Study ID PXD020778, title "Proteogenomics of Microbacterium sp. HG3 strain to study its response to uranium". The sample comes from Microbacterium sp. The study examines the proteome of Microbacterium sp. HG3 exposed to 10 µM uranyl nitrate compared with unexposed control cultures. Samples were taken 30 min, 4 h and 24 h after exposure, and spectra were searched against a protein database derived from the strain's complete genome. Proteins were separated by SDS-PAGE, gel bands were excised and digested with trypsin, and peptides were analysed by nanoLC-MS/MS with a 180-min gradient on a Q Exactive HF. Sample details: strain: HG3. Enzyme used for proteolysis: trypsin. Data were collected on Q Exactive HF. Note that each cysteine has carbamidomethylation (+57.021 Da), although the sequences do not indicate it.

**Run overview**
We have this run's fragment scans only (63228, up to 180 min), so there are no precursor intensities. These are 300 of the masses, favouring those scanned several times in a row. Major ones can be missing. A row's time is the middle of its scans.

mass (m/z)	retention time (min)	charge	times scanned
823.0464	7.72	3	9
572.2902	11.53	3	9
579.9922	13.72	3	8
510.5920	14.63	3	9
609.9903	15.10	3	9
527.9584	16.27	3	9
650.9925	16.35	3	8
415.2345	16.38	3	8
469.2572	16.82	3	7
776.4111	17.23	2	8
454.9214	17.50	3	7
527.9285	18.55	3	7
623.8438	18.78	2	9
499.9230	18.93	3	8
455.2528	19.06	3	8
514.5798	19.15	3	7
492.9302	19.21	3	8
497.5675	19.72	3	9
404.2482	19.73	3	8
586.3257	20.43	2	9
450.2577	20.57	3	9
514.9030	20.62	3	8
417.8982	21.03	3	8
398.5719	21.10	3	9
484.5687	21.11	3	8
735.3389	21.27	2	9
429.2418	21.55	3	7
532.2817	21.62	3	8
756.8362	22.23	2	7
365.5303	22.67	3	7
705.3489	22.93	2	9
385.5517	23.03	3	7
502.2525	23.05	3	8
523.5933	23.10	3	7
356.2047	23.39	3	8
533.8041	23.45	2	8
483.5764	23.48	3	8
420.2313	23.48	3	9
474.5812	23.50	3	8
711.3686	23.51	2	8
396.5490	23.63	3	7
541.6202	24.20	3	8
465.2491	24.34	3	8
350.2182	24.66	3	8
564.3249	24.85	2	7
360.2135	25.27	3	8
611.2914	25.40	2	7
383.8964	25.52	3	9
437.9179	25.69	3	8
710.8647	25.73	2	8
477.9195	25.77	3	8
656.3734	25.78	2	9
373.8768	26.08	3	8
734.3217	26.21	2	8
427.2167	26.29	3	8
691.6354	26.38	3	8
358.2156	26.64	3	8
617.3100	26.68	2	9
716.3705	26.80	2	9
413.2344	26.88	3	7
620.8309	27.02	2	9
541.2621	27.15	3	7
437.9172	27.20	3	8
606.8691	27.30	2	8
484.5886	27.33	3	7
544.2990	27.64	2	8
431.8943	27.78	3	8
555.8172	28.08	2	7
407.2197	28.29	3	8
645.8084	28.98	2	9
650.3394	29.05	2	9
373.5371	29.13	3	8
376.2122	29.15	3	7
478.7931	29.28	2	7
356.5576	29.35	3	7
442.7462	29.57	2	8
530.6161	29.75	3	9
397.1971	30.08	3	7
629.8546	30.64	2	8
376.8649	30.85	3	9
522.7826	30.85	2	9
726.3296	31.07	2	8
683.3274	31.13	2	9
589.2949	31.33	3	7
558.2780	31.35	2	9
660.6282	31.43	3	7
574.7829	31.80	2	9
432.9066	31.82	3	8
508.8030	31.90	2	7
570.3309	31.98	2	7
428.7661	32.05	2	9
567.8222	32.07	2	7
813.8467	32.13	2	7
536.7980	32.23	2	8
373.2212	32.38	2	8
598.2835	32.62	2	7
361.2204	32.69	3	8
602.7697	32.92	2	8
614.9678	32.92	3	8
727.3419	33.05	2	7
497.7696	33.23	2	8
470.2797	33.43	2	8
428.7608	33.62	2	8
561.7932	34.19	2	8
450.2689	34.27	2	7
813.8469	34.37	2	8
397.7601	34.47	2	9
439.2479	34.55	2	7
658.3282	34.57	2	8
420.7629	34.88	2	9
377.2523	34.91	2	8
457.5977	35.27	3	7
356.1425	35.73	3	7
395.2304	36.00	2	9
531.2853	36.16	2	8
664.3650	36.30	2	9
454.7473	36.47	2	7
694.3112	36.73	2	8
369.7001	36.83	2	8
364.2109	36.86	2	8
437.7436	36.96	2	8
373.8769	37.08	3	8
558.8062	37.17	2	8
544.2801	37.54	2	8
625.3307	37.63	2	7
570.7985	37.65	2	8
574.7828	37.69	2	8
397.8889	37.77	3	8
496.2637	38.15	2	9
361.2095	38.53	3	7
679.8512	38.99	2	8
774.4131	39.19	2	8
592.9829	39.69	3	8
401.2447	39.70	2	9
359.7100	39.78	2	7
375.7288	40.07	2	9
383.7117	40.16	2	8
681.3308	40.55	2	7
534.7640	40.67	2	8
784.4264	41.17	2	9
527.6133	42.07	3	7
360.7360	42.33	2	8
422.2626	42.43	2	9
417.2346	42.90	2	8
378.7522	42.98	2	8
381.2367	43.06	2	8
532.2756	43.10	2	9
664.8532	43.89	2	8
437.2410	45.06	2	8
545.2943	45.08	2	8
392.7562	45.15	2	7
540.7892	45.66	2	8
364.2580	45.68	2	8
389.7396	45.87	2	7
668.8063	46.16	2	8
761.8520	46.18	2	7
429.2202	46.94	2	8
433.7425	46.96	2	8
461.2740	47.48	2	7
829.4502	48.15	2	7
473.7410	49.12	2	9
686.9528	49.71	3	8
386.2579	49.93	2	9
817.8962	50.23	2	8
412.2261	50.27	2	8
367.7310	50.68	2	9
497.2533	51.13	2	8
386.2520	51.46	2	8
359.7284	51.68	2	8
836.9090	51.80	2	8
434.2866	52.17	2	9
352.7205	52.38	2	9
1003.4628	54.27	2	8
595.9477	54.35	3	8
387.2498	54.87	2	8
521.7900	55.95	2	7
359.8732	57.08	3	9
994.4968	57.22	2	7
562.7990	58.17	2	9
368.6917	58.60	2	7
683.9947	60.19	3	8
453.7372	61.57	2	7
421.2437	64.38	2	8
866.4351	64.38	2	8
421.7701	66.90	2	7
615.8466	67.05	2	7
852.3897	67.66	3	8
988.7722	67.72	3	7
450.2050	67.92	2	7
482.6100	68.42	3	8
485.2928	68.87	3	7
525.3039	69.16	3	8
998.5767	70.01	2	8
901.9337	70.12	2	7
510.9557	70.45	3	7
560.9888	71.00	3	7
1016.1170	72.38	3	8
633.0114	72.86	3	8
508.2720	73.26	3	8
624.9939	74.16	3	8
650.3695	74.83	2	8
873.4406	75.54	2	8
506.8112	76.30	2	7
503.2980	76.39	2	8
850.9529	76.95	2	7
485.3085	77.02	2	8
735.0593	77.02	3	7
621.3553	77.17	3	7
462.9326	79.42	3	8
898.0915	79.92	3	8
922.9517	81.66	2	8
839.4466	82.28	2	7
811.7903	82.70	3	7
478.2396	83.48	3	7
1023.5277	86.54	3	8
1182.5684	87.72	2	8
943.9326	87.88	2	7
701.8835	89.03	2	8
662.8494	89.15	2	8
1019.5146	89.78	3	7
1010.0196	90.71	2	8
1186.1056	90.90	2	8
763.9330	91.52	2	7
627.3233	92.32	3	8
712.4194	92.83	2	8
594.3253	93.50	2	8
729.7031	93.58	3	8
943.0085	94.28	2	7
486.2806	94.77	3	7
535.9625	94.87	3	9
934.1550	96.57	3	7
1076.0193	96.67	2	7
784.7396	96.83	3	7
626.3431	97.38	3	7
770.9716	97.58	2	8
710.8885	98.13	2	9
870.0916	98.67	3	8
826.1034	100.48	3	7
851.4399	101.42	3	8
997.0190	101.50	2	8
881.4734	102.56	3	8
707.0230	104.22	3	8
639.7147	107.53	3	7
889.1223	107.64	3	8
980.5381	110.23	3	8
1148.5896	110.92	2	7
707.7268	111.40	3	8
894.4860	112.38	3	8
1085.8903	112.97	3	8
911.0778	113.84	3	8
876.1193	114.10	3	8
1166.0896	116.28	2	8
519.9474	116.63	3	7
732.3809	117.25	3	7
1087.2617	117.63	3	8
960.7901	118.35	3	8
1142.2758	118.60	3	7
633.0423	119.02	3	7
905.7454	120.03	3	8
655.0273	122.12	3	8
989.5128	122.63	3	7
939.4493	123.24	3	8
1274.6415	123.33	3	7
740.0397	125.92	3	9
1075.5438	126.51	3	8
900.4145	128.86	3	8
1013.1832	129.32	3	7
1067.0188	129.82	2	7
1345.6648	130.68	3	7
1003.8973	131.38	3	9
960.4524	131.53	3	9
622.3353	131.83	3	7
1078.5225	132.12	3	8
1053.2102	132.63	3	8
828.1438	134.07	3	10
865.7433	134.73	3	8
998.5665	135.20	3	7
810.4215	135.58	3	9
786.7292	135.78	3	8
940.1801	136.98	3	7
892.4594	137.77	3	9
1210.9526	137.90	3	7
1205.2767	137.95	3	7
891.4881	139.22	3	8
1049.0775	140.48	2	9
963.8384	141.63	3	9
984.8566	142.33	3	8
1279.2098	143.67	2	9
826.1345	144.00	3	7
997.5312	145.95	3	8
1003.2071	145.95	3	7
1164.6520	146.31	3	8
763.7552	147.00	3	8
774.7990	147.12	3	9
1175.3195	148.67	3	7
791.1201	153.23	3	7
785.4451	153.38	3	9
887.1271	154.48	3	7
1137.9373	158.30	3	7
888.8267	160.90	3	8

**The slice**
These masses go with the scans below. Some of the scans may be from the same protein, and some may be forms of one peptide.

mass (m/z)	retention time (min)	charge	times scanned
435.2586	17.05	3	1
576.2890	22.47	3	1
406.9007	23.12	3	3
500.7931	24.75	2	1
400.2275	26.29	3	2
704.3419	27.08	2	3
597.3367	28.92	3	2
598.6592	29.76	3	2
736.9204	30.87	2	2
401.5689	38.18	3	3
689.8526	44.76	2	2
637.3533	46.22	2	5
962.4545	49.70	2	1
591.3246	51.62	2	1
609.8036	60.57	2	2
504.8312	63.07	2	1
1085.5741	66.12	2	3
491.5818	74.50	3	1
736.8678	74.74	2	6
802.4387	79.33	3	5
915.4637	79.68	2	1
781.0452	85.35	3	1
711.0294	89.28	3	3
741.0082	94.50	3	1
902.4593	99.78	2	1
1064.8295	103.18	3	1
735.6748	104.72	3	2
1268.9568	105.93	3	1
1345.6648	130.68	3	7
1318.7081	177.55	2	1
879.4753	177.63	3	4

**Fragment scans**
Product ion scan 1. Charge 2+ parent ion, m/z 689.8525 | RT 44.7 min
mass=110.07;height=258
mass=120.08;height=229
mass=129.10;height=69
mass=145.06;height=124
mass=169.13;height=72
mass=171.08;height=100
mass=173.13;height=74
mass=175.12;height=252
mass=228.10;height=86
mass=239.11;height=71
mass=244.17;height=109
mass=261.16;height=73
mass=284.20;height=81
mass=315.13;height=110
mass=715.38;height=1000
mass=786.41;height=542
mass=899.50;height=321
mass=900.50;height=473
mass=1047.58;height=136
Likeliest peptide: GSTSFLAPASGEVR [90%]
Identified fragments: 175.12 (y1+) | 715.38 (y7+) | 786.41 (y8+) | 899.50 (y9+) | 145.06 (b2+) | 228.10 (b3-H2O+) | 315.13 (b4-H2O+) | 261.16 (internal FL) | 120.08 (imm F)

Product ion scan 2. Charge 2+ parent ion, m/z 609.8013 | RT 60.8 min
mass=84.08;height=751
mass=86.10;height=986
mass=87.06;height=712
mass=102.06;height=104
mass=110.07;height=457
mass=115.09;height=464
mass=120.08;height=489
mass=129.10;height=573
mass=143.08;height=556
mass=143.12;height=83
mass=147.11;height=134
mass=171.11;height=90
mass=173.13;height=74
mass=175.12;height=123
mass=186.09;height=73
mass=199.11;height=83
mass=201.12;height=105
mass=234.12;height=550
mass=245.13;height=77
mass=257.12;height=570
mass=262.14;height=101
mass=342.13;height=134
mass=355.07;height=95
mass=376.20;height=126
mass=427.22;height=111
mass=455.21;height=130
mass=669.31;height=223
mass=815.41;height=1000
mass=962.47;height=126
Likeliest peptide: AANFPEDLVDK [99%]
Identified fragments: 147.11 (y1+) | 262.14 (y2+) | 815.41 (y7+) | 962.47 (y8+) | 143.08 (b2+) | 257.12 (b3+) | 129.10 (y1-H2O+) | 115.09 (a2+) | 186.09 (internal AN) | 245.13 (internal FP) | 342.13 (internal PED) | 455.21 (internal PEDL) | 669.31 (internal PEDLVD) | 84.08 (imm K-NH3) | 86.10 (imm L/I) | 87.06 (imm N) | 102.06 (imm E) | 120.08 (imm F)

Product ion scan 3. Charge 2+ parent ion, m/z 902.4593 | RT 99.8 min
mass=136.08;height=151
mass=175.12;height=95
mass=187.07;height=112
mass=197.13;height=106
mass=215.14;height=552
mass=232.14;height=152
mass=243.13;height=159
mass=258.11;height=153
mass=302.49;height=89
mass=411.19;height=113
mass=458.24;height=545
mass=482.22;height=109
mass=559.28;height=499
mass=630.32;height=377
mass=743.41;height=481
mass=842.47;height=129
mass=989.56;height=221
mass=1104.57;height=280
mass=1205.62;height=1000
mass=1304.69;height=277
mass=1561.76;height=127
Likeliest peptide: EIADAVTDFVLATPEGR [99%]
Identified fragments: 175.12 (y1+) | 232.14 (y2+) | 458.24 (y4+) | 559.28 (y5+) | 630.32 (y6+) | 743.41 (y7+) | 842.47 (y8+) | 989.56 (y9+) | 1104.57 (y10+) | 1205.62 (y11+) | 1304.69 (y12+) | 243.13 (b2+) | 411.19 (b4-H2O+) | 482.22 (b5-H2O+) | 215.14 (a2+) | 187.07 (internal AD) | 258.11 (internal ADA)

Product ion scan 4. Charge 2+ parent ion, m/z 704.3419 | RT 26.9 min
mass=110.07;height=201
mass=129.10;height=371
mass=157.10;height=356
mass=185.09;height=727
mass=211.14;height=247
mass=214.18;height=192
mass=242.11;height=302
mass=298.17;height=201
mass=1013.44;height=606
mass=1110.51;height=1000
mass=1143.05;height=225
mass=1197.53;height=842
Likeliest peptide: IPSPGSTETAYER [90%]
Identified fragments: 1013.44 (y9+) | 1110.51 (y10+) | 1197.53 (y11+) | 211.14 (b2+) | 298.17 (b3+) | 157.10 (internal PS-CO) | 185.09 (internal PS) | 242.11 (internal SPG)

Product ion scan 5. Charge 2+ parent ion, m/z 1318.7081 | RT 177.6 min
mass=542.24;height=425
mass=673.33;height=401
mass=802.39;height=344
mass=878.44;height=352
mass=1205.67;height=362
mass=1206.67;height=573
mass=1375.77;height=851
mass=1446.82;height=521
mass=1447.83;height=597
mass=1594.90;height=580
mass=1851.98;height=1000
Likeliest peptide: LSTEELLEQFAGLTLIELNEFVK [60%]
Identified fragments: 1205.67 (y10+) | 1375.77 (y12+) | 1446.82 (y13+) | 673.33 (b6+) | 542.24 (b5-H2O+) | 1447.83 (y13+ isotope)

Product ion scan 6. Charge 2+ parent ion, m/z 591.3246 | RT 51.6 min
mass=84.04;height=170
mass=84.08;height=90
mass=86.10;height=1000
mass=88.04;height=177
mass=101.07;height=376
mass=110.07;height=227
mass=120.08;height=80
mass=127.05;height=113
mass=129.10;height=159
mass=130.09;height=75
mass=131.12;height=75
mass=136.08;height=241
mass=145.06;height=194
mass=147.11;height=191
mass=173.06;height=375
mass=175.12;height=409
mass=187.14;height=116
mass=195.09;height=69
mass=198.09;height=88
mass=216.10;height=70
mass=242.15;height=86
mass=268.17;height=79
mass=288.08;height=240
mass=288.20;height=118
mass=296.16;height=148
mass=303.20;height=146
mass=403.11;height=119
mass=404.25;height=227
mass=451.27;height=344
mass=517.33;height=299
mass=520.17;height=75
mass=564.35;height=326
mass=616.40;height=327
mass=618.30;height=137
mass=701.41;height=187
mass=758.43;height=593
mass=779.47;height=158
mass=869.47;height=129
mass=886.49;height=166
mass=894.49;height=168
Likeliest peptide: [Gln->pyro-Glu]-QALQGHLYIR [99%]
Identified fragments: 175.12 (y1+) | 288.20 (y2+) | 451.27 (y3+) | 564.35 (y4+) | 701.41 (y5+) | 758.43 (y6+) | 886.49 (y7+) | 296.16 (b3+) | 618.30 (b6+) | 869.47 (y7-NH3+) | 84.04 (a1+) | 268.17 (a3+) | 195.09 (internal GH) | 242.15 (internal LQ) | 86.10 (imm L/I) | 101.07 (imm Q) | 110.07 (imm H) | 136.08 (imm Y)
Likely co-fragmented peptide: DGDDYVLTGVK, 2+, precursor 591.29. Ions: 147.11 (y1+) | 173.06 (b2+) | 288.08 (b3+) | 303.20 (y3+) | 403.11 (b4+) | 404.25 (y4+) | 517.33 (y5+) | 616.40 (y6+) | 779.47 (y7+) | 894.49 (y8+)

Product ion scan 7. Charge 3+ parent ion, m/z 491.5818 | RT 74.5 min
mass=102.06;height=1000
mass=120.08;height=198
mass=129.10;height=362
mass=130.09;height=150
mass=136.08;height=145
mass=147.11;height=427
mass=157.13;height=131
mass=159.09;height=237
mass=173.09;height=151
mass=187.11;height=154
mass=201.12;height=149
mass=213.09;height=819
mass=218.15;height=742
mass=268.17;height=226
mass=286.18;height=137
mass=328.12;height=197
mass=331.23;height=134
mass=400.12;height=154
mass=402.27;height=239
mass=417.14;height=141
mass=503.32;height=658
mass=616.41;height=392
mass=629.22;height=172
Likeliest peptide: WDDPDVEITAIAK [99%]
Identified fragments: 147.11 (y1+) | 218.15 (y2+) | 331.23 (y3+) | 402.27 (y4+) | 503.32 (y5+) | 616.41 (y6+) | 417.14 (b3+) | 629.22 (b5+) | 129.10 (y1-H2O+) | 130.09 (y1-NH3+) | 201.12 (y2-NH3+) | 173.09 (internal TA) | 213.09 (internal DP) | 268.17 (internal ITA-H2O) | 286.18 (internal ITA) | 328.12 (internal DDP) | 102.06 (imm E) | 159.09 (imm W)

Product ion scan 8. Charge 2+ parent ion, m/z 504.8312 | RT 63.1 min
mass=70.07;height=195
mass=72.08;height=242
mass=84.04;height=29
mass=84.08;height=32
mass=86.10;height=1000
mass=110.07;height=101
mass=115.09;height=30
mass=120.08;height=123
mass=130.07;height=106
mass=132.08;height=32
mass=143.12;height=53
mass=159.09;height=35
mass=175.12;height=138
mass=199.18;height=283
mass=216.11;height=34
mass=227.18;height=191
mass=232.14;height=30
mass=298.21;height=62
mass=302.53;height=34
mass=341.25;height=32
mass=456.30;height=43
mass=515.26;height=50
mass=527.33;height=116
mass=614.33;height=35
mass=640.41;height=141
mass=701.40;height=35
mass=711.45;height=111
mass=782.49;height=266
Likeliest peptide: LLAAIAPALR [99%]
Identified fragments: 175.12 (y1+) | 527.33 (y5+) | 640.41 (y6+) | 711.45 (y7+) | 782.49 (y8+) | 227.18 (b2+) | 298.21 (b3+) | 199.18 (a2+) | 70.07 (imm P) | 86.10 (imm L/I)

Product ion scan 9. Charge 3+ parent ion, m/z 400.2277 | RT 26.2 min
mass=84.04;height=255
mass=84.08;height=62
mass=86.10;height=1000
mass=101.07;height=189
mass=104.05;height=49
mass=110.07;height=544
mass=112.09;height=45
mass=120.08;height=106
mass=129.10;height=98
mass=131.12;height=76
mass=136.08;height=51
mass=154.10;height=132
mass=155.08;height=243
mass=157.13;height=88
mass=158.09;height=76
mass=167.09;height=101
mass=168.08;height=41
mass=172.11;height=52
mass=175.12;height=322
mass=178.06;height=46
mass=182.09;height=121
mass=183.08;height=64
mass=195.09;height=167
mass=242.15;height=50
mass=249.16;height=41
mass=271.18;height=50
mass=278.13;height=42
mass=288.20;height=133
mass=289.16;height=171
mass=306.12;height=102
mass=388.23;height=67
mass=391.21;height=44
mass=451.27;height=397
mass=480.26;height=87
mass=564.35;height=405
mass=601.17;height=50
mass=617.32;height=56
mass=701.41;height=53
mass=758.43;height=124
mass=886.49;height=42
Against scan 6, this peptide measures about 17.03 Da heavier. The peaks in common include scan 6's y1+, y2+, y3+, y4+, y5+, y6+ and y7+.
Likeliest peptide: QALQGHLYIR [99%]
Identified fragments: 175.12 (y1+) | 288.20 (y2+) | 451.27 (y3+) | 564.35 (y4+) | 701.41 (y5+) | 758.43 (y6+) | 886.49 (y7+) | 158.09 (y1-NH3+) | 271.18 (y2-NH3+) | 182.09 (b2-H2O+) | 183.08 (b2-NH3+) | 480.26 (b5-H2O+) | 617.32 (b6-H2O+) | 101.07 (a1+) | 172.11 (a2+) | 167.09 (internal GH-CO) | 195.09 (internal GH) | 242.15 (internal LQ) | 84.04 (imm Q-NH3) | 86.10 (imm L/I) | 110.07 (imm H) | 112.09 (imm R-NH3) | 136.08 (imm Y)

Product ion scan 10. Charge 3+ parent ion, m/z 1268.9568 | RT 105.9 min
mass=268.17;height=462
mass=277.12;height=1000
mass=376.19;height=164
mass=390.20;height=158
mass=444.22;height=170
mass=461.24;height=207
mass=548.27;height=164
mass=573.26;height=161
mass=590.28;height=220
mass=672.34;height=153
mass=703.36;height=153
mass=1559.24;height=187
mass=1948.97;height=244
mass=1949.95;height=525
Likeliest peptide: FEVTAAAPVAVAGAAGGAGAAEAEEEKDSFDVILEAAGDK [60%]
Identified fragments: 390.20 (y4+) | 461.24 (y5+) | 590.28 (y6+) | 703.36 (y7+) | 277.12 (b2+) | 376.19 (b3+) | 548.27 (b5+) | 672.34 (b7-H2O+) | 268.17 (internal APV)

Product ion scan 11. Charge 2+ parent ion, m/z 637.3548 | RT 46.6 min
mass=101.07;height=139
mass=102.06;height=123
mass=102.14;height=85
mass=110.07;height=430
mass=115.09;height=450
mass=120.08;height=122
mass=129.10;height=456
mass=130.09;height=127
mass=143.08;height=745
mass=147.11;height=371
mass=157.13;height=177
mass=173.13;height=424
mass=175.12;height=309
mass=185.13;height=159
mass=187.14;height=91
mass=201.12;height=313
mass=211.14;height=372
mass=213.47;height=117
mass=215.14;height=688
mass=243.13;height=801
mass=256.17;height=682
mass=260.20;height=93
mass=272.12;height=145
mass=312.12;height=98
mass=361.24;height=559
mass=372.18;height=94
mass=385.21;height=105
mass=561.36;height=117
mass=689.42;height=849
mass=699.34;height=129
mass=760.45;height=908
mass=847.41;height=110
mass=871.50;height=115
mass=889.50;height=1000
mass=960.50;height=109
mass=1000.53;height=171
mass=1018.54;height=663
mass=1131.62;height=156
Likeliest peptide: AALEEAGATVTLK [99%]
Identified fragments: 147.11 (y1+) | 260.20 (y2+) | 361.24 (y3+) | 561.36 (y5+) | 689.42 (y7+) | 760.45 (y8+) | 889.50 (y9+) | 1018.54 (y10+) | 1131.62 (y11+) | 143.08 (b2+) | 256.17 (b3+) | 385.21 (b4+) | 129.10 (y1-H2O+) | 130.09 (y1-NH3+) | 1000.53 (y10-H2O+) | 115.09 (a2+) | 157.13 (internal AL-CO) | 173.13 (internal TV-CO) | 185.13 (internal AL) | 187.14 (internal TL-CO) | 201.12 (internal TV) | 215.14 (internal TL) | 243.13 (internal LE) | 102.06 (imm E)

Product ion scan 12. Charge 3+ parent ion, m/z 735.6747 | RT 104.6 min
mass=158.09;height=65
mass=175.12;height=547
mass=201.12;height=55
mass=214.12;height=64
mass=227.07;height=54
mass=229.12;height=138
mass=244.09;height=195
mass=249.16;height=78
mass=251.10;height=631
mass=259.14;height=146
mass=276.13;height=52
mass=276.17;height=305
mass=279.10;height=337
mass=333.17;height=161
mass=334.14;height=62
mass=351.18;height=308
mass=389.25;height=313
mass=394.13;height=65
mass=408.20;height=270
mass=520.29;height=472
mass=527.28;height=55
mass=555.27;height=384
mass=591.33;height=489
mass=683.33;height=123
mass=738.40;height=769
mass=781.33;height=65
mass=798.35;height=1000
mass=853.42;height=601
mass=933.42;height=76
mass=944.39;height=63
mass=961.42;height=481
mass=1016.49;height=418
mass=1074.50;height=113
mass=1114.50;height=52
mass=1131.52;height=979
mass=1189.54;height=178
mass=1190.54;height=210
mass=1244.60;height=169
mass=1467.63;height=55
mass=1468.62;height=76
Likeliest peptide: HNVGFQDYIDYDFAMLTR [99%]
Identified fragments: 175.12 (y1+) | 276.17 (y2+) | 389.25 (y3+) | 520.29 (y4+) | 591.33 (y5+) | 738.40 (y6+) | 853.42 (y7+) | 1016.49 (y8+) | 1131.52 (y9+) | 1244.60 (y10+) | 351.18 (b3+) | 408.20 (b4+) | 555.27 (b5+) | 683.33 (b6+) | 798.35 (b7+) | 961.42 (b8+) | 1074.50 (b9+) | 1189.54 (b10+) | 1467.63 (b12+) | 158.09 (y1-NH3+) | 259.14 (y2-NH3+) | 1114.50 (y9-NH3+) | 333.17 (b3-H2O+) | 781.33 (b7-NH3+) | 944.39 (b8-NH3+) | 527.28 (a5+) | 933.42 (a8+) | 201.12 (internal ID-CO) | 214.12 (internal NV) | 229.12 (internal ID) | 244.09 (internal QD) | 251.10 (internal DY-CO) | 276.13 (internal FQ) | 279.10 (internal DY) | 334.14 (internal DFA) | 394.13 (internal DYD) | 1190.54 (b10+ isotope)

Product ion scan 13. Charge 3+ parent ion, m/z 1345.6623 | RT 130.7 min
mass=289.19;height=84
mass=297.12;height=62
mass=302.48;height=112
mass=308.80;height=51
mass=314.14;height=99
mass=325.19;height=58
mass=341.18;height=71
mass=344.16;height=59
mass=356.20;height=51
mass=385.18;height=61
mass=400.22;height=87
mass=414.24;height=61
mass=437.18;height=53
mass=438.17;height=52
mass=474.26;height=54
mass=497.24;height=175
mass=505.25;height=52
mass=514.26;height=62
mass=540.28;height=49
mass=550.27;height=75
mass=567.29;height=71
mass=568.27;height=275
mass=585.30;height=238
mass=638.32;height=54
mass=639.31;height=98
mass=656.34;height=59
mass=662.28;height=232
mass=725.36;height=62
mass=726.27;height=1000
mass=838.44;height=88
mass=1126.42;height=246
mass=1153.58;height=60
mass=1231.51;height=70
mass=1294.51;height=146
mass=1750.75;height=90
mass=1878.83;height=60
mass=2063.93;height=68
Likeliest peptide: SALQNAASIAALFLTTEAVVADKPEKTPAPMGDPSGGM[Oxidation]DF [55%]
Identified fragments: 726.27 (y7+) | 1126.42 (y11+) | 1294.51 (y13+) | 2063.93 (y20+) | 400.22 (b4+) | 514.26 (b5+) | 585.30 (b6+) | 656.34 (b7+) | 662.28 (y7-CH4SO+) | 497.24 (b5-NH3+) | 567.29 (b6-H2O+) | 568.27 (b6-NH3+) | 638.32 (b7-H2O+) | 639.31 (b7-NH3+) | 725.36 (b8-H2O+) | 838.44 (b9-H2O+) | 314.14 (internal QNA) | 341.18 (internal DKP) | 344.16 (internal NAAS) | 356.20 (internal LQN) | 385.18 (internal QNAA)

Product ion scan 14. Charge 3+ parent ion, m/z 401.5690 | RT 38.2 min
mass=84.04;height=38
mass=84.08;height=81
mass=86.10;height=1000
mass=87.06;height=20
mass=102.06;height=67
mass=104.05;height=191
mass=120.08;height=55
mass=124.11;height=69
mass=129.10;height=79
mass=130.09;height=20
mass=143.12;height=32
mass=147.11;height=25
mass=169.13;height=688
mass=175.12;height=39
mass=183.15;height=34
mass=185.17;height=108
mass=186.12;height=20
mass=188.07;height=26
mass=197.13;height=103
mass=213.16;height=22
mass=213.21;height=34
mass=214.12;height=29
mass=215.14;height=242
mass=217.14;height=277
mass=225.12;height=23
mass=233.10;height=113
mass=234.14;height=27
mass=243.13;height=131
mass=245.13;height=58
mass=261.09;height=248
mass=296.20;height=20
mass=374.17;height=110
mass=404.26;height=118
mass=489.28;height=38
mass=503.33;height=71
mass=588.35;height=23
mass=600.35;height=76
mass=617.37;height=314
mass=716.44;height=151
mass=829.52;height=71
Likeliest peptide: LMELVNVTRK [99%]
Identified fragments: 147.11 (y1+) | 404.26 (y3+) | 503.33 (y4+) | 617.37 (y5+) | 716.44 (y6+) | 829.52 (y7+) | 245.13 (b2+) | 374.17 (b3+) | 129.10 (y1-H2O+) | 130.09 (y1-NH3+) | 600.35 (y5-NH3+) | 217.14 (a2+) | 185.17 (internal LV-CO) | 186.12 (internal VN-CO) | 213.16 (internal LV) | 214.12 (internal VN) | 215.14 (internal EL-CO) | 225.12 (internal EL-H2O) | 233.10 (internal ME-CO) | 243.13 (internal EL) | 261.09 (internal ME) | 84.04 (imm E-H2O) | 84.08 (imm K-NH3) | 86.10 (imm L/I) | 87.06 (imm N) | 102.06 (imm E) | 104.05 (imm M)

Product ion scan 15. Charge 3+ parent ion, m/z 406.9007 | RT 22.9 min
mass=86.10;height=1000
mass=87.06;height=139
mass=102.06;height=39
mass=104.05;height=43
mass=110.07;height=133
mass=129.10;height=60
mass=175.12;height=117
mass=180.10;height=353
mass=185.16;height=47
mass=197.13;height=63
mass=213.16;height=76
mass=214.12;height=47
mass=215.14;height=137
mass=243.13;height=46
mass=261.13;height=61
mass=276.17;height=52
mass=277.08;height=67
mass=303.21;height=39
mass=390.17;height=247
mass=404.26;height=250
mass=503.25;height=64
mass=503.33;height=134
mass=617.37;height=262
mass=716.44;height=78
Relative to scan 14, the neutral mass is about 16.00 Da heavier. Recurring here: that scan's y3+, y4+, y5+ and y6+. Moved by the same mass: that scan's b2+ to 261.13, b3+ to 390.17.
Likeliest peptide: LM[Oxidation]ELVNVTRK [99%]
Identified fragments: 303.21 (y2+) | 404.26 (y3+) | 503.33 (y4+) | 617.37 (y5+) | 716.44 (y6+) | 261.13 (b2+) | 390.17 (b3+) | 503.25 (b4+) | 129.10 (y1-H2O+) | 197.13 (b2-CH4SO+) | 214.12 (internal VN) | 215.14 (internal EL-CO) | 243.13 (internal EL) | 277.08 (internal M[Oxidation]E) | 86.10 (imm L/I) | 87.06 (imm N) | 102.06 (imm E) | 104.05 (imm M)

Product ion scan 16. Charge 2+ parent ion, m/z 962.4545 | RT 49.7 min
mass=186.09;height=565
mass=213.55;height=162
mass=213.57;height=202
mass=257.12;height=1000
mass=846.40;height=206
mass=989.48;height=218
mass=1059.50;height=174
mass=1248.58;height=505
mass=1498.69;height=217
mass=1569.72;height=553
Likeliest peptide: GQAVASYSTAAAAAAAEEER [60%]
Identified fragments: 846.40 (y8+) | 1059.50 (y11+) | 186.09 (b2+) | 257.12 (b3+) | 989.48 (b11-H2O+)

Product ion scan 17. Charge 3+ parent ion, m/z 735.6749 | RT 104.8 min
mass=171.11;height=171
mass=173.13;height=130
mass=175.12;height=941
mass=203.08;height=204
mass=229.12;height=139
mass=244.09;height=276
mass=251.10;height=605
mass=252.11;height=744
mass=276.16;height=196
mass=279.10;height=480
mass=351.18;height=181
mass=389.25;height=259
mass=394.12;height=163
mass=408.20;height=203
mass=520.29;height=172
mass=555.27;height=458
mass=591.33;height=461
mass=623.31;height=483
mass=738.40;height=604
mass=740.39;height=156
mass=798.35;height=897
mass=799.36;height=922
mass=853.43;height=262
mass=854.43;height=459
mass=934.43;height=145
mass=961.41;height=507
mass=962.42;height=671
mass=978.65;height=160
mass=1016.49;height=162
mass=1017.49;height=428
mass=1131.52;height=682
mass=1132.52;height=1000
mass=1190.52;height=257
Same precursor as scan 12 and at about the same time. The peaks in common include scan 12's y2+, y3+, y4+, y5+, y6+, y7+, y8+ and y9+.
Likeliest peptide: HNVGFQDYIDYDFAMLTR [99%]
Identified fragments: 175.12 (y1+) | 276.16 (y2+) | 389.25 (y3+) | 520.29 (y4+) | 591.33 (y5+) | 738.40 (y6+) | 853.43 (y7+) | 1016.49 (y8+) | 1131.52 (y9+) | 252.11 (b2+) | 351.18 (b3+) | 408.20 (b4+) | 555.27 (b5+) | 798.35 (b7+) | 961.41 (b8+) | 203.08 (internal AM) | 229.12 (internal ID) | 244.09 (internal QD) | 251.10 (internal DY-CO) | 279.10 (internal DY) | 394.12 (internal DYD) | 799.36 (b7+ isotope)

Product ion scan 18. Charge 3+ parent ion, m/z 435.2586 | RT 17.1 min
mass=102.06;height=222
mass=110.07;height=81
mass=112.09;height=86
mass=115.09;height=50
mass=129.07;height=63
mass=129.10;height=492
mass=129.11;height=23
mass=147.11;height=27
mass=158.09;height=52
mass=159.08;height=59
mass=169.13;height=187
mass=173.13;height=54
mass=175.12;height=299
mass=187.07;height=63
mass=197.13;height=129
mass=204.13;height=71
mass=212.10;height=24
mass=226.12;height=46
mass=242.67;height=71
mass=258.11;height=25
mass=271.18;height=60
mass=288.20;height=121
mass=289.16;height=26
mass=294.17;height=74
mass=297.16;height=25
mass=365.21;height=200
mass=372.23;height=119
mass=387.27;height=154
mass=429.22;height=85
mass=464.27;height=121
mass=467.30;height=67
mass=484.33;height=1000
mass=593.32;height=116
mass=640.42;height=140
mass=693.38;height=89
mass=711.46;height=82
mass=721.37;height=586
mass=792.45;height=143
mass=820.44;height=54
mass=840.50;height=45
Likeliest peptide: RHAVEAGVPVLR [99%]
Identified fragments: 175.12 (y1+) | 288.20 (y2+) | 387.27 (y3+) | 484.33 (y4+) | 242.67 (y4++) | 640.42 (y6+) | 711.46 (y7+) | 840.50 (y8+) | 294.17 (b2+) | 365.21 (b3+) | 464.27 (b4+) | 593.32 (b5+) | 297.16 (b5++) | 721.37 (b7+) | 820.44 (b8+) | 158.09 (y1-NH3+) | 271.18 (y2-NH3+) | 467.30 (y4-NH3+) | 129.11 (a1+) | 693.38 (a7+) | 792.45 (a8+) | 129.07 (internal AG) | 169.13 (internal VP-CO) | 197.13 (internal VP) | 258.11 (internal EAG) | 102.06 (imm E) | 110.07 (imm H) | 112.09 (imm R-NH3)

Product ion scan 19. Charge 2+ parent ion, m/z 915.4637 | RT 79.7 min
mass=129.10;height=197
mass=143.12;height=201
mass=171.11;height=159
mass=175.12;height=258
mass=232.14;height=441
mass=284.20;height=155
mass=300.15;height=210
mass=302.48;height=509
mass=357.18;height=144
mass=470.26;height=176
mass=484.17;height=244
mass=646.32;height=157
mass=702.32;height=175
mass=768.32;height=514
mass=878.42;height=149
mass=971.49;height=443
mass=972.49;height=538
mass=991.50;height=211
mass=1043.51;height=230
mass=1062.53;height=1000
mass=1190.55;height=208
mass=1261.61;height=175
Likeliest peptide: AVIADVAM[Oxidation]APIDLADDGR via the M+1 peak [90%]
Identified fragments: 175.12 (y1+) | 232.14 (y2+) | 646.32 (y6+) | 971.49 (y9+) | 171.11 (b2+) | 284.20 (b3+) | 470.26 (b5+) | 143.12 (a2+) | 300.15 (internal IAD) | 357.18 (internal ADVA) | 972.49 (y9+ isotope)

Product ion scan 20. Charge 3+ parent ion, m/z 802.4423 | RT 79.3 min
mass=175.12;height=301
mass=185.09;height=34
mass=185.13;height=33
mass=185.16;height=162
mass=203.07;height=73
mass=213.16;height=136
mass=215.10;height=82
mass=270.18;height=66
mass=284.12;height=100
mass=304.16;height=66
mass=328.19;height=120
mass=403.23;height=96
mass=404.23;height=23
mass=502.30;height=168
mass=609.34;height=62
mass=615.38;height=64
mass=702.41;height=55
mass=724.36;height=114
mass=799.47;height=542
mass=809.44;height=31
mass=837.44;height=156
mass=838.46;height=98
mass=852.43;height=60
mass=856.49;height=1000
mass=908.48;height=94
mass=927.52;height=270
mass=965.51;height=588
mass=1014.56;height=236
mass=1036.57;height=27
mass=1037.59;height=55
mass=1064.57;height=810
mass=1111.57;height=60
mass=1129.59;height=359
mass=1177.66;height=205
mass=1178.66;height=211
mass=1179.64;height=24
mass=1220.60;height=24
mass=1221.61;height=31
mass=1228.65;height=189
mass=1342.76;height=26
Likeliest peptide: VLTSHADIAGVIVDSAGPSIVVER [99%]
Identified fragments: 175.12 (y1+) | 304.16 (y2+) | 403.23 (y3+) | 502.30 (y4+) | 615.38 (y5+) | 702.41 (y6+) | 799.47 (y7+) | 856.49 (y8+) | 927.52 (y9+) | 1014.56 (y10+) | 1129.59 (y11+) | 1228.65 (y12+) | 213.16 (b2+) | 609.34 (b6+) | 724.36 (b7+) | 837.44 (b8+) | 908.48 (b9+) | 965.51 (b10+) | 1064.57 (b11+) | 1177.66 (b12+) | 1111.57 (y11-H2O+) | 185.16 (a2+) | 185.09 (internal PS) | 185.13 (internal IA) | 203.07 (internal DS) | 215.10 (internal VD) | 270.18 (internal GVI) | 328.19 (internal IVD) | 1178.66 (b12+ isotope)

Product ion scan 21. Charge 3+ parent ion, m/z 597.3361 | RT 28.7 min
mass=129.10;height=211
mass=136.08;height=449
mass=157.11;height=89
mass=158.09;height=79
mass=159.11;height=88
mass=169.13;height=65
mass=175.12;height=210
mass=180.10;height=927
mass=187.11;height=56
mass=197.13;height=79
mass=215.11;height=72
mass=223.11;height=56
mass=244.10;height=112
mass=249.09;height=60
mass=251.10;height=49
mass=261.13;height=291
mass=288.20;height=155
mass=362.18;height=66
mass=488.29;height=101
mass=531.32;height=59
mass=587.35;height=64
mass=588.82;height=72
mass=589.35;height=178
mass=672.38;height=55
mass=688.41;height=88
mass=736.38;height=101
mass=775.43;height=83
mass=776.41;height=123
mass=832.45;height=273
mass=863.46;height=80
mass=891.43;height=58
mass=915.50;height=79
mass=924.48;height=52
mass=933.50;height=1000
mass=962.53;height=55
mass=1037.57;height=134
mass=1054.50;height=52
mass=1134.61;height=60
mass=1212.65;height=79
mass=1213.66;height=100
Likeliest peptide: unknown
Part of the spectrum fits: RLYTESLVGR, 2+, precursor 597.34. Ions: 175.12 (y1+) | 531.32 (y5+) | 863.46 (b7+) | 924.48 (y8+) | 962.53 (b8+) | 1037.57 (y9+)

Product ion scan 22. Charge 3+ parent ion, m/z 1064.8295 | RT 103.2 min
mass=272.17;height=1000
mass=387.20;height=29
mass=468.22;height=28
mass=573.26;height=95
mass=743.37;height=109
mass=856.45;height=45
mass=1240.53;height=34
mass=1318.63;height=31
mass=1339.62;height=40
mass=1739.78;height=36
Likeliest peptide: KPHVSTSSDGVAYRDLNGNGVM[Oxidation]DPYEDPR [60%]
Identified fragments: 272.17 (y2+) | 387.20 (y3+) | 743.37 (b14++)

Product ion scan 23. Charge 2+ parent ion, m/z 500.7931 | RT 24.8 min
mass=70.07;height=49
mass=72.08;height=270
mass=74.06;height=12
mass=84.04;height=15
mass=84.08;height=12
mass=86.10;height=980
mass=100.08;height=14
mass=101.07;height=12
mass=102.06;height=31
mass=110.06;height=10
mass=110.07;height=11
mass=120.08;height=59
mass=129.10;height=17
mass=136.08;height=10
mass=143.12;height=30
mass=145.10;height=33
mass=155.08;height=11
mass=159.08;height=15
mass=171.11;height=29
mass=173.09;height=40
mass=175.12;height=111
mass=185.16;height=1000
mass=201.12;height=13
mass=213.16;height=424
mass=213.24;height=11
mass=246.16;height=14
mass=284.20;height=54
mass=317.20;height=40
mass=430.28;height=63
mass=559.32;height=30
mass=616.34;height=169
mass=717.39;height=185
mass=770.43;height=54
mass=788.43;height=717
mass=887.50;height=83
Likeliest peptide: IVATGELAAR [99%]
Identified fragments: 175.12 (y1+) | 246.16 (y2+) | 317.20 (y3+) | 430.28 (y4+) | 559.32 (y5+) | 616.34 (y6+) | 717.39 (y7+) | 788.43 (y8+) | 887.50 (y9+) | 213.16 (b2+) | 284.20 (b3+) | 770.43 (y8-H2O+) | 185.16 (a2+) | 143.12 (internal VA-CO) | 145.10 (internal AT-CO) | 155.08 (internal AT-H2O) | 159.08 (internal TG) | 171.11 (internal VA) | 173.09 (internal AT) | 72.08 (imm V) | 74.06 (imm T) | 84.04 (imm E-H2O) | 86.10 (imm L/I) | 102.06 (imm E)

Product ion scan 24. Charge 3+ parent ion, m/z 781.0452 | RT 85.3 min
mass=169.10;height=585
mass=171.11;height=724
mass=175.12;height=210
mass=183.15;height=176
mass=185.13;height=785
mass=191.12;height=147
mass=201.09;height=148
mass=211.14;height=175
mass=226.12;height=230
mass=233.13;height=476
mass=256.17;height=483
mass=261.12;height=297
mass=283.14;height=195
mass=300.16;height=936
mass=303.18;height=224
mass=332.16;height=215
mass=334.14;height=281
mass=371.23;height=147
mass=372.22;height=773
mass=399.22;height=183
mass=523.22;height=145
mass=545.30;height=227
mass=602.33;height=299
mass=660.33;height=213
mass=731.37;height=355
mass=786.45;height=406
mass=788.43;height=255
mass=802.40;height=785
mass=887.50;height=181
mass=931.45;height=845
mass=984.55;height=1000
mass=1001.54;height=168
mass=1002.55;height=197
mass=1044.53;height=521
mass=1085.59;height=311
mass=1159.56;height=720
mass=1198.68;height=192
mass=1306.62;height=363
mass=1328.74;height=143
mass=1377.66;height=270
Likeliest peptide: APYFDGMTMELTPVKDIEGAR [99%]
Identified fragments: 175.12 (y1+) | 303.18 (y3+) | 545.30 (y5+) | 660.33 (y6+) | 788.43 (y7+) | 887.50 (y8+) | 984.55 (y9+) | 1085.59 (y10+) | 1198.68 (y11+) | 169.10 (b2+) | 332.16 (b3+) | 300.16 (internal IEG) | 523.22 (internal PYFD)
Likely co-fragmented peptide: LAAFDLEAEAENLR, 2+, precursor 781.40. Ions: 185.13 (b2+) | 256.17 (b3+) | 602.33 (y5+) | 731.37 (y6+) | 802.40 (y7+) | 931.45 (y8+) | 1044.53 (y9+) | 1159.56 (y10+) | 1306.62 (y11+) | 1377.66 (y12+)

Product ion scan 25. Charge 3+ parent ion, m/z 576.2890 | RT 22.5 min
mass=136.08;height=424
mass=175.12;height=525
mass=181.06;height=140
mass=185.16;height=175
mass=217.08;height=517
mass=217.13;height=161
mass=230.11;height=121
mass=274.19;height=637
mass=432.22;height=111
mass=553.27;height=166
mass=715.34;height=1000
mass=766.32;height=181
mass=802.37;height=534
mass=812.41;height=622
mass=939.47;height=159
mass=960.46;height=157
Likeliest peptide: PRTPMTQLSPADQER [90%]
Identified fragments: 175.12 (y1+) | 432.22 (y3+) | 715.34 (y6+) | 802.37 (y7+) | 812.41 (b7+) | 230.11 (internal TQ)

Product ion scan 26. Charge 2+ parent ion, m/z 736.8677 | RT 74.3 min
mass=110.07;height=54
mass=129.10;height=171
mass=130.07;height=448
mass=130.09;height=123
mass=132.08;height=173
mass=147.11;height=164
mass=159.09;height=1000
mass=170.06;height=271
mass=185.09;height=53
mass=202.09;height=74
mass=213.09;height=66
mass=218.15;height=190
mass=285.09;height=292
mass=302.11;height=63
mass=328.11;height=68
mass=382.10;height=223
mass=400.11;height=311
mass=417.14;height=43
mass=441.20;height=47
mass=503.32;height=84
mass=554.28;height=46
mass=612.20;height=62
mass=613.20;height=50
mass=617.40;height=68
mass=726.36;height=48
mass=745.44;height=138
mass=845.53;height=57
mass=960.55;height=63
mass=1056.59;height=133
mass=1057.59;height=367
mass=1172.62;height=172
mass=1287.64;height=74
The same neutral mass as scan 7, at another charge and at about the same time. Recurring here: that scan's b3+, y1+, y2+ and y5+.
Likeliest peptide: WDDPDVEITAIAK [99%]
Identified fragments: 147.11 (y1+) | 218.15 (y2+) | 503.32 (y5+) | 745.44 (y7+) | 1056.59 (y10+) | 302.11 (b2+) | 417.14 (b3+) | 129.10 (y1-H2O+) | 130.09 (y1-NH3+) | 328.11 (internal DDP) | 441.20 (internal PDVE) | 554.28 (internal PDVEI) | 159.09 (imm W)

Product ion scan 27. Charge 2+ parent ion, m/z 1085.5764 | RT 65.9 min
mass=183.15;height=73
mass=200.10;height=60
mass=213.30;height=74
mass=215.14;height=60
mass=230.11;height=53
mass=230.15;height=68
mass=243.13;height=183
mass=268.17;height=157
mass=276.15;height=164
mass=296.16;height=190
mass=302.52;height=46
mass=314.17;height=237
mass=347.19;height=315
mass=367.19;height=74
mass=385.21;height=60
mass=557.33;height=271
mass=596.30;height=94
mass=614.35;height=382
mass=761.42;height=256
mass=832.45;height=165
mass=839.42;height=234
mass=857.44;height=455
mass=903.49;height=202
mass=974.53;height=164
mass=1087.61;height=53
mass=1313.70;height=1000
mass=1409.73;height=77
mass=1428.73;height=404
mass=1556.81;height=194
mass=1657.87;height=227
Likeliest peptide: ELAAQTKDPELAAAFGPIAEK [99%]
Identified fragments: 276.15 (y2+) | 347.19 (y3+) | 557.33 (y5+) | 614.35 (y6+) | 761.42 (y7+) | 832.45 (y8+) | 903.49 (y9+) | 974.53 (y10+) | 1087.61 (y11+) | 1313.70 (y13+) | 1428.73 (y14+) | 1657.87 (y16+) | 243.13 (b2+) | 314.17 (b3+) | 385.21 (b4+) | 857.44 (b8+) | 1409.73 (b14+) | 1556.81 (b15+) | 296.16 (b3-H2O+) | 367.19 (b4-H2O+) | 596.30 (b6-H2O+) | 839.42 (b8-H2O+) | 215.14 (a2+) | 200.10 (internal AQ) | 230.11 (internal QT) | 230.15 (internal TK) | 268.17 (internal GPI)

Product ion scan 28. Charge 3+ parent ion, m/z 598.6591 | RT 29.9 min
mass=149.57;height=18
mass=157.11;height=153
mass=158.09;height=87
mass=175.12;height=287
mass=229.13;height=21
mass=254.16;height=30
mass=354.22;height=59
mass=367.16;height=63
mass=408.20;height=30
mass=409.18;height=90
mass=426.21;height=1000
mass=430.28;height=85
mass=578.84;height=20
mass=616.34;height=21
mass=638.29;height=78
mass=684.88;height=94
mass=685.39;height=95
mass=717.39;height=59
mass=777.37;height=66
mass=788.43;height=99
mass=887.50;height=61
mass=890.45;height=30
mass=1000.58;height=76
Relative to scan 23, the neutral mass is about 793.38 Da heavier. The peaks in common include that scan's y1+, y4+, y6+, y7+, y8+ and y9+.
Likeliest peptide: RPGDPDRIVATGELAAR [99%]
Identified fragments: 175.12 (y1+) | 430.28 (y4+) | 616.34 (y6+) | 717.39 (y7+) | 788.43 (y8+) | 887.50 (y9+) | 1000.58 (y10+) | 578.84 (y11++) | 684.88 (y13++) | 254.16 (b2+) | 426.21 (b4+) | 638.29 (b6+) | 157.11 (y1-H2O+) | 158.09 (y1-NH3+) | 229.13 (y2-NH3+) | 408.20 (b4-H2O+) | 409.18 (b4-NH3+) | 777.37 (b7-NH3+) | 890.45 (b8-NH3+) | 367.16 (internal PGDP) | 685.39 (y13++ isotope)

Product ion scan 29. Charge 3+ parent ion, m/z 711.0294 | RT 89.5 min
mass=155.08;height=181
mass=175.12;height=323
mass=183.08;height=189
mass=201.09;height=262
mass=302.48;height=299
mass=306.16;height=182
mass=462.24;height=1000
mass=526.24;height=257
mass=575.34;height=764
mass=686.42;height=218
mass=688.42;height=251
Likeliest peptide: EALTEIEAGATNDQLLGVMR [90%]
Identified fragments: 175.12 (y1+) | 306.16 (y2+) | 462.24 (y4+) | 575.34 (y5+) | 688.42 (y6+) | 201.09 (b2+) | 183.08 (b2-H2O+) | 526.24 (b5-H2O+)

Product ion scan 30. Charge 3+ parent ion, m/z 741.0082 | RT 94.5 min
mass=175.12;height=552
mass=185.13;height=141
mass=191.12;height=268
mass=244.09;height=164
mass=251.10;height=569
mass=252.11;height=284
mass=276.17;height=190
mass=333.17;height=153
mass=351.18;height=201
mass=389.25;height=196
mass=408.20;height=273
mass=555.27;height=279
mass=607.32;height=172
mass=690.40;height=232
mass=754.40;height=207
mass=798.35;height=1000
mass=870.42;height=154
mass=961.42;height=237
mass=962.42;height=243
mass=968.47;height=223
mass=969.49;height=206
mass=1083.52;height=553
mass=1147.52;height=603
Compared with scan 17, this peptide measures about 16.00 Da heavier. Recurring here: that scan's b3+, b4+, b5+, b7+, b8+, y1+, y2+ and y3+. Shifted by that mass: that scan's y5+ to 607.32, y6+ to 754.40, y9+ to 1147.52.
Likeliest peptide: HNVGFQDYIDYDFAM[Oxidation]LTR [99%]
Identified fragments: 175.12 (y1+) | 276.17 (y2+) | 389.25 (y3+) | 607.32 (y5+) | 754.40 (y6+) | 1147.52 (y9+) | 252.11 (b2+) | 351.18 (b3+) | 408.20 (b4+) | 555.27 (b5+) | 798.35 (b7+) | 961.42 (b8+) | 690.40 (y6-CH4SO+) | 1083.52 (y9-CH4SO+) | 333.17 (b3-H2O+) | 244.09 (internal QD) | 962.42 (b8+ isotope)

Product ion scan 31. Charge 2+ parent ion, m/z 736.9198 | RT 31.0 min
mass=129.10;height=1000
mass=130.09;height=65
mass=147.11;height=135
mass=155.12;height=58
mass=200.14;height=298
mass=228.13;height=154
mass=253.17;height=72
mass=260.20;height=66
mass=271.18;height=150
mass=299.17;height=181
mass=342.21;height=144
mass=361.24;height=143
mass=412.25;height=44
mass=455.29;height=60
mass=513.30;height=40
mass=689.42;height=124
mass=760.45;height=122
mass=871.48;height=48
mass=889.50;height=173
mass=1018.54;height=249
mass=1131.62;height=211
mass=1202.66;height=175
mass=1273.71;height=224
Compared with scan 11, the neutral mass is about 199.13 Da heavier. The peaks in common include scan 11's y1+, y2+, y3+, y7+, y8+, y9+, y10+ and y11+. Moved by the same mass: that scan's b2+ to 342.21 (b4+ here), b3+ to 455.29 (b5+ here).
Likeliest peptide: AKAALEEAGATVTLK [99%]
Identified fragments: 147.11 (y1+) | 260.20 (y2+) | 361.24 (y3+) | 689.42 (y7+) | 760.45 (y8+) | 889.50 (y9+) | 1018.54 (y10+) | 1131.62 (y11+) | 1202.66 (y12+) | 1273.71 (y13+) | 200.14 (b2+) | 271.18 (b3+) | 342.21 (b4+) | 455.29 (b5+) | 129.10 (y1-H2O+) | 130.09 (y1-NH3+) | 253.17 (b3-H2O+)

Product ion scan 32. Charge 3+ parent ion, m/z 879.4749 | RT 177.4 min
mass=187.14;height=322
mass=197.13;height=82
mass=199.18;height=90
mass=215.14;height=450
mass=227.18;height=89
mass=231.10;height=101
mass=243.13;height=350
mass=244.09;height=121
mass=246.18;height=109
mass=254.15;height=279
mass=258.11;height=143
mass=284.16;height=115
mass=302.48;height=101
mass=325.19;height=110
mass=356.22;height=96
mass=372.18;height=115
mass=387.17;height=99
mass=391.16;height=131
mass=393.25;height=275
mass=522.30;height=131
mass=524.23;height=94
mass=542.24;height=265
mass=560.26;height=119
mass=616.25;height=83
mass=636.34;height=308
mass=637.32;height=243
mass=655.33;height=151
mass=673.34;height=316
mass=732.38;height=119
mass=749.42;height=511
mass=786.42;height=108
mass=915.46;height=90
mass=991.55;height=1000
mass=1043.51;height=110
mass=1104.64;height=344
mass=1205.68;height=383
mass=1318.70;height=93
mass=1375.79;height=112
Likeliest peptide: LSTEELLEQFAGLTLIELNEFVK [99%]
Identified fragments: 246.18 (y2+) | 393.25 (y3+) | 197.13 (y3++) | 522.30 (y4+) | 636.34 (y5+) | 749.42 (y6+) | 991.55 (y8+) | 1104.64 (y9+) | 1205.68 (y10+) | 1375.79 (y12+) | 560.26 (b5+) | 673.34 (b6+) | 786.42 (b7+) | 915.46 (b8+) | 1043.51 (b9+) | 284.16 (b3-H2O+) | 542.24 (b5-H2O+) | 655.33 (b6-H2O+) | 1318.70 (precursor++) | 187.14 (internal LT-CO) | 199.18 (internal LL-CO) | 215.14 (internal LT) | 227.18 (internal LL) | 231.10 (internal TE) | 243.13 (internal EL) | 244.09 (internal NE) | 258.11 (internal EQ) | 356.22 (internal ELL) | 372.18 (internal EEL) | 391.16 (internal NEF)

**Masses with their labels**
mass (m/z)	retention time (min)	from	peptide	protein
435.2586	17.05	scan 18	RHAVEAGVPVLR	-
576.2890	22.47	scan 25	PRTPMTQLSPADQER	-
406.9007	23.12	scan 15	LM[Oxidation]ELVNVTRK	-
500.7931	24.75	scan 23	IVATGELAAR	UDP-glucose 4-epimerase (A0A4Y4B8C2)
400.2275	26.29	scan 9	QALQGHLYIR	SseB family protein (A0AAJ5VD23)
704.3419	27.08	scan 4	IPSPGSTETAYER	Histidine kinase (A0A4Y4B3I9)
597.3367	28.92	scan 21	unknown	-
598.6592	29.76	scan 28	RPGDPDRIVATGELAAR	UDP-glucose 4-epimerase (A0A4Y4B8C2)
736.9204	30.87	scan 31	AKAALEEAGATVTLK	rplL
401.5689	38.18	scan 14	LMELVNVTRK	-
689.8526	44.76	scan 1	GSTSFLAPASGEVR	-
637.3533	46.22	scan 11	AALEEAGATVTLK	rplL
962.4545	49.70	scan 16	GQAVASYSTAAAAAAAEEER (uncertain)	Histidine kinase (A0A4Y4B3I9), if the peptide is right
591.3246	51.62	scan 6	[Gln->pyro-Glu]-QALQGHLYIR	SseB family protein (A0AAJ5VD23)
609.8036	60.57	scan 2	AANFPEDLVDK	-
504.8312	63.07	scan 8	LLAAIAPALR	-
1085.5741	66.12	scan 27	ELAAQTKDPELAAAFGPIAEK	-
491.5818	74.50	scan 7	WDDPDVEITAIAK	-
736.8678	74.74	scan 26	WDDPDVEITAIAK	-
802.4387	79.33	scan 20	VLTSHADIAGVIVDSAGPSIVVER	SseB family protein (A0AAJ5VD23)
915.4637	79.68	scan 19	AVIADVAM[Oxidation]APIDLADDGR via the M+1 peak	-
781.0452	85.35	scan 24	APYFDGMTMELTPVKDIEGAR	-
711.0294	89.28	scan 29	EALTEIEAGATNDQLLGVMR	SseB family protein (A0AAJ5VD23)
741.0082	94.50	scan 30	HNVGFQDYIDYDFAM[Oxidation]LTR	-
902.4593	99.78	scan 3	EIADAVTDFVLATPEGR	-
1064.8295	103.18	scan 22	KPHVSTSSDGVAYRDLNGNGVM[Oxidation]DPYEDPR (uncertain)	-
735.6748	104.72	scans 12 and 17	HNVGFQDYIDYDFAMLTR	-
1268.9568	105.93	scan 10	FEVTAAAPVAVAGAAGGAGAAEAEEEKDSFDVILEAAGDK (uncertain)	rplL, if the peptide is right
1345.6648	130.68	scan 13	SALQNAASIAALFLTTEAVVADKPEKTPAPMGDPSGGM[Oxidation]DF (uncertain)	-
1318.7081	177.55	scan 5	LSTEELLEQFAGLTLIELNEFVK (uncertain)	rplL, if the peptide is right
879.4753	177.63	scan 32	LSTEELLEQFAGLTLIELNEFVK	rplL

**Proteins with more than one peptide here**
- Scans 6, 9, 20 and 29: 3 peptides of SseB family protein (PWF71_04705, A0AAJ5VD23, Microbacterium maritypicum). These scans cover residues 133-162 and 347-370 of its 385 residues.
- Scans 11, 31 and 32: 3 peptides of 50S ribosomal protein L7/L12 (rplL, A0ACD4B4M9, Microbacterium maritypicum). These scans cover residues 4-26 and 113-127 of its 127 residues. Scans 5 and 10 may belong here too.
- Scans 23 and 28: 2 peptides of UDP-glucose 4-epimerase (MLI01_29230, A0A4Y4B8C2, Microbacterium maritypicum). These scans cover residues 284-300 of its 326 residues.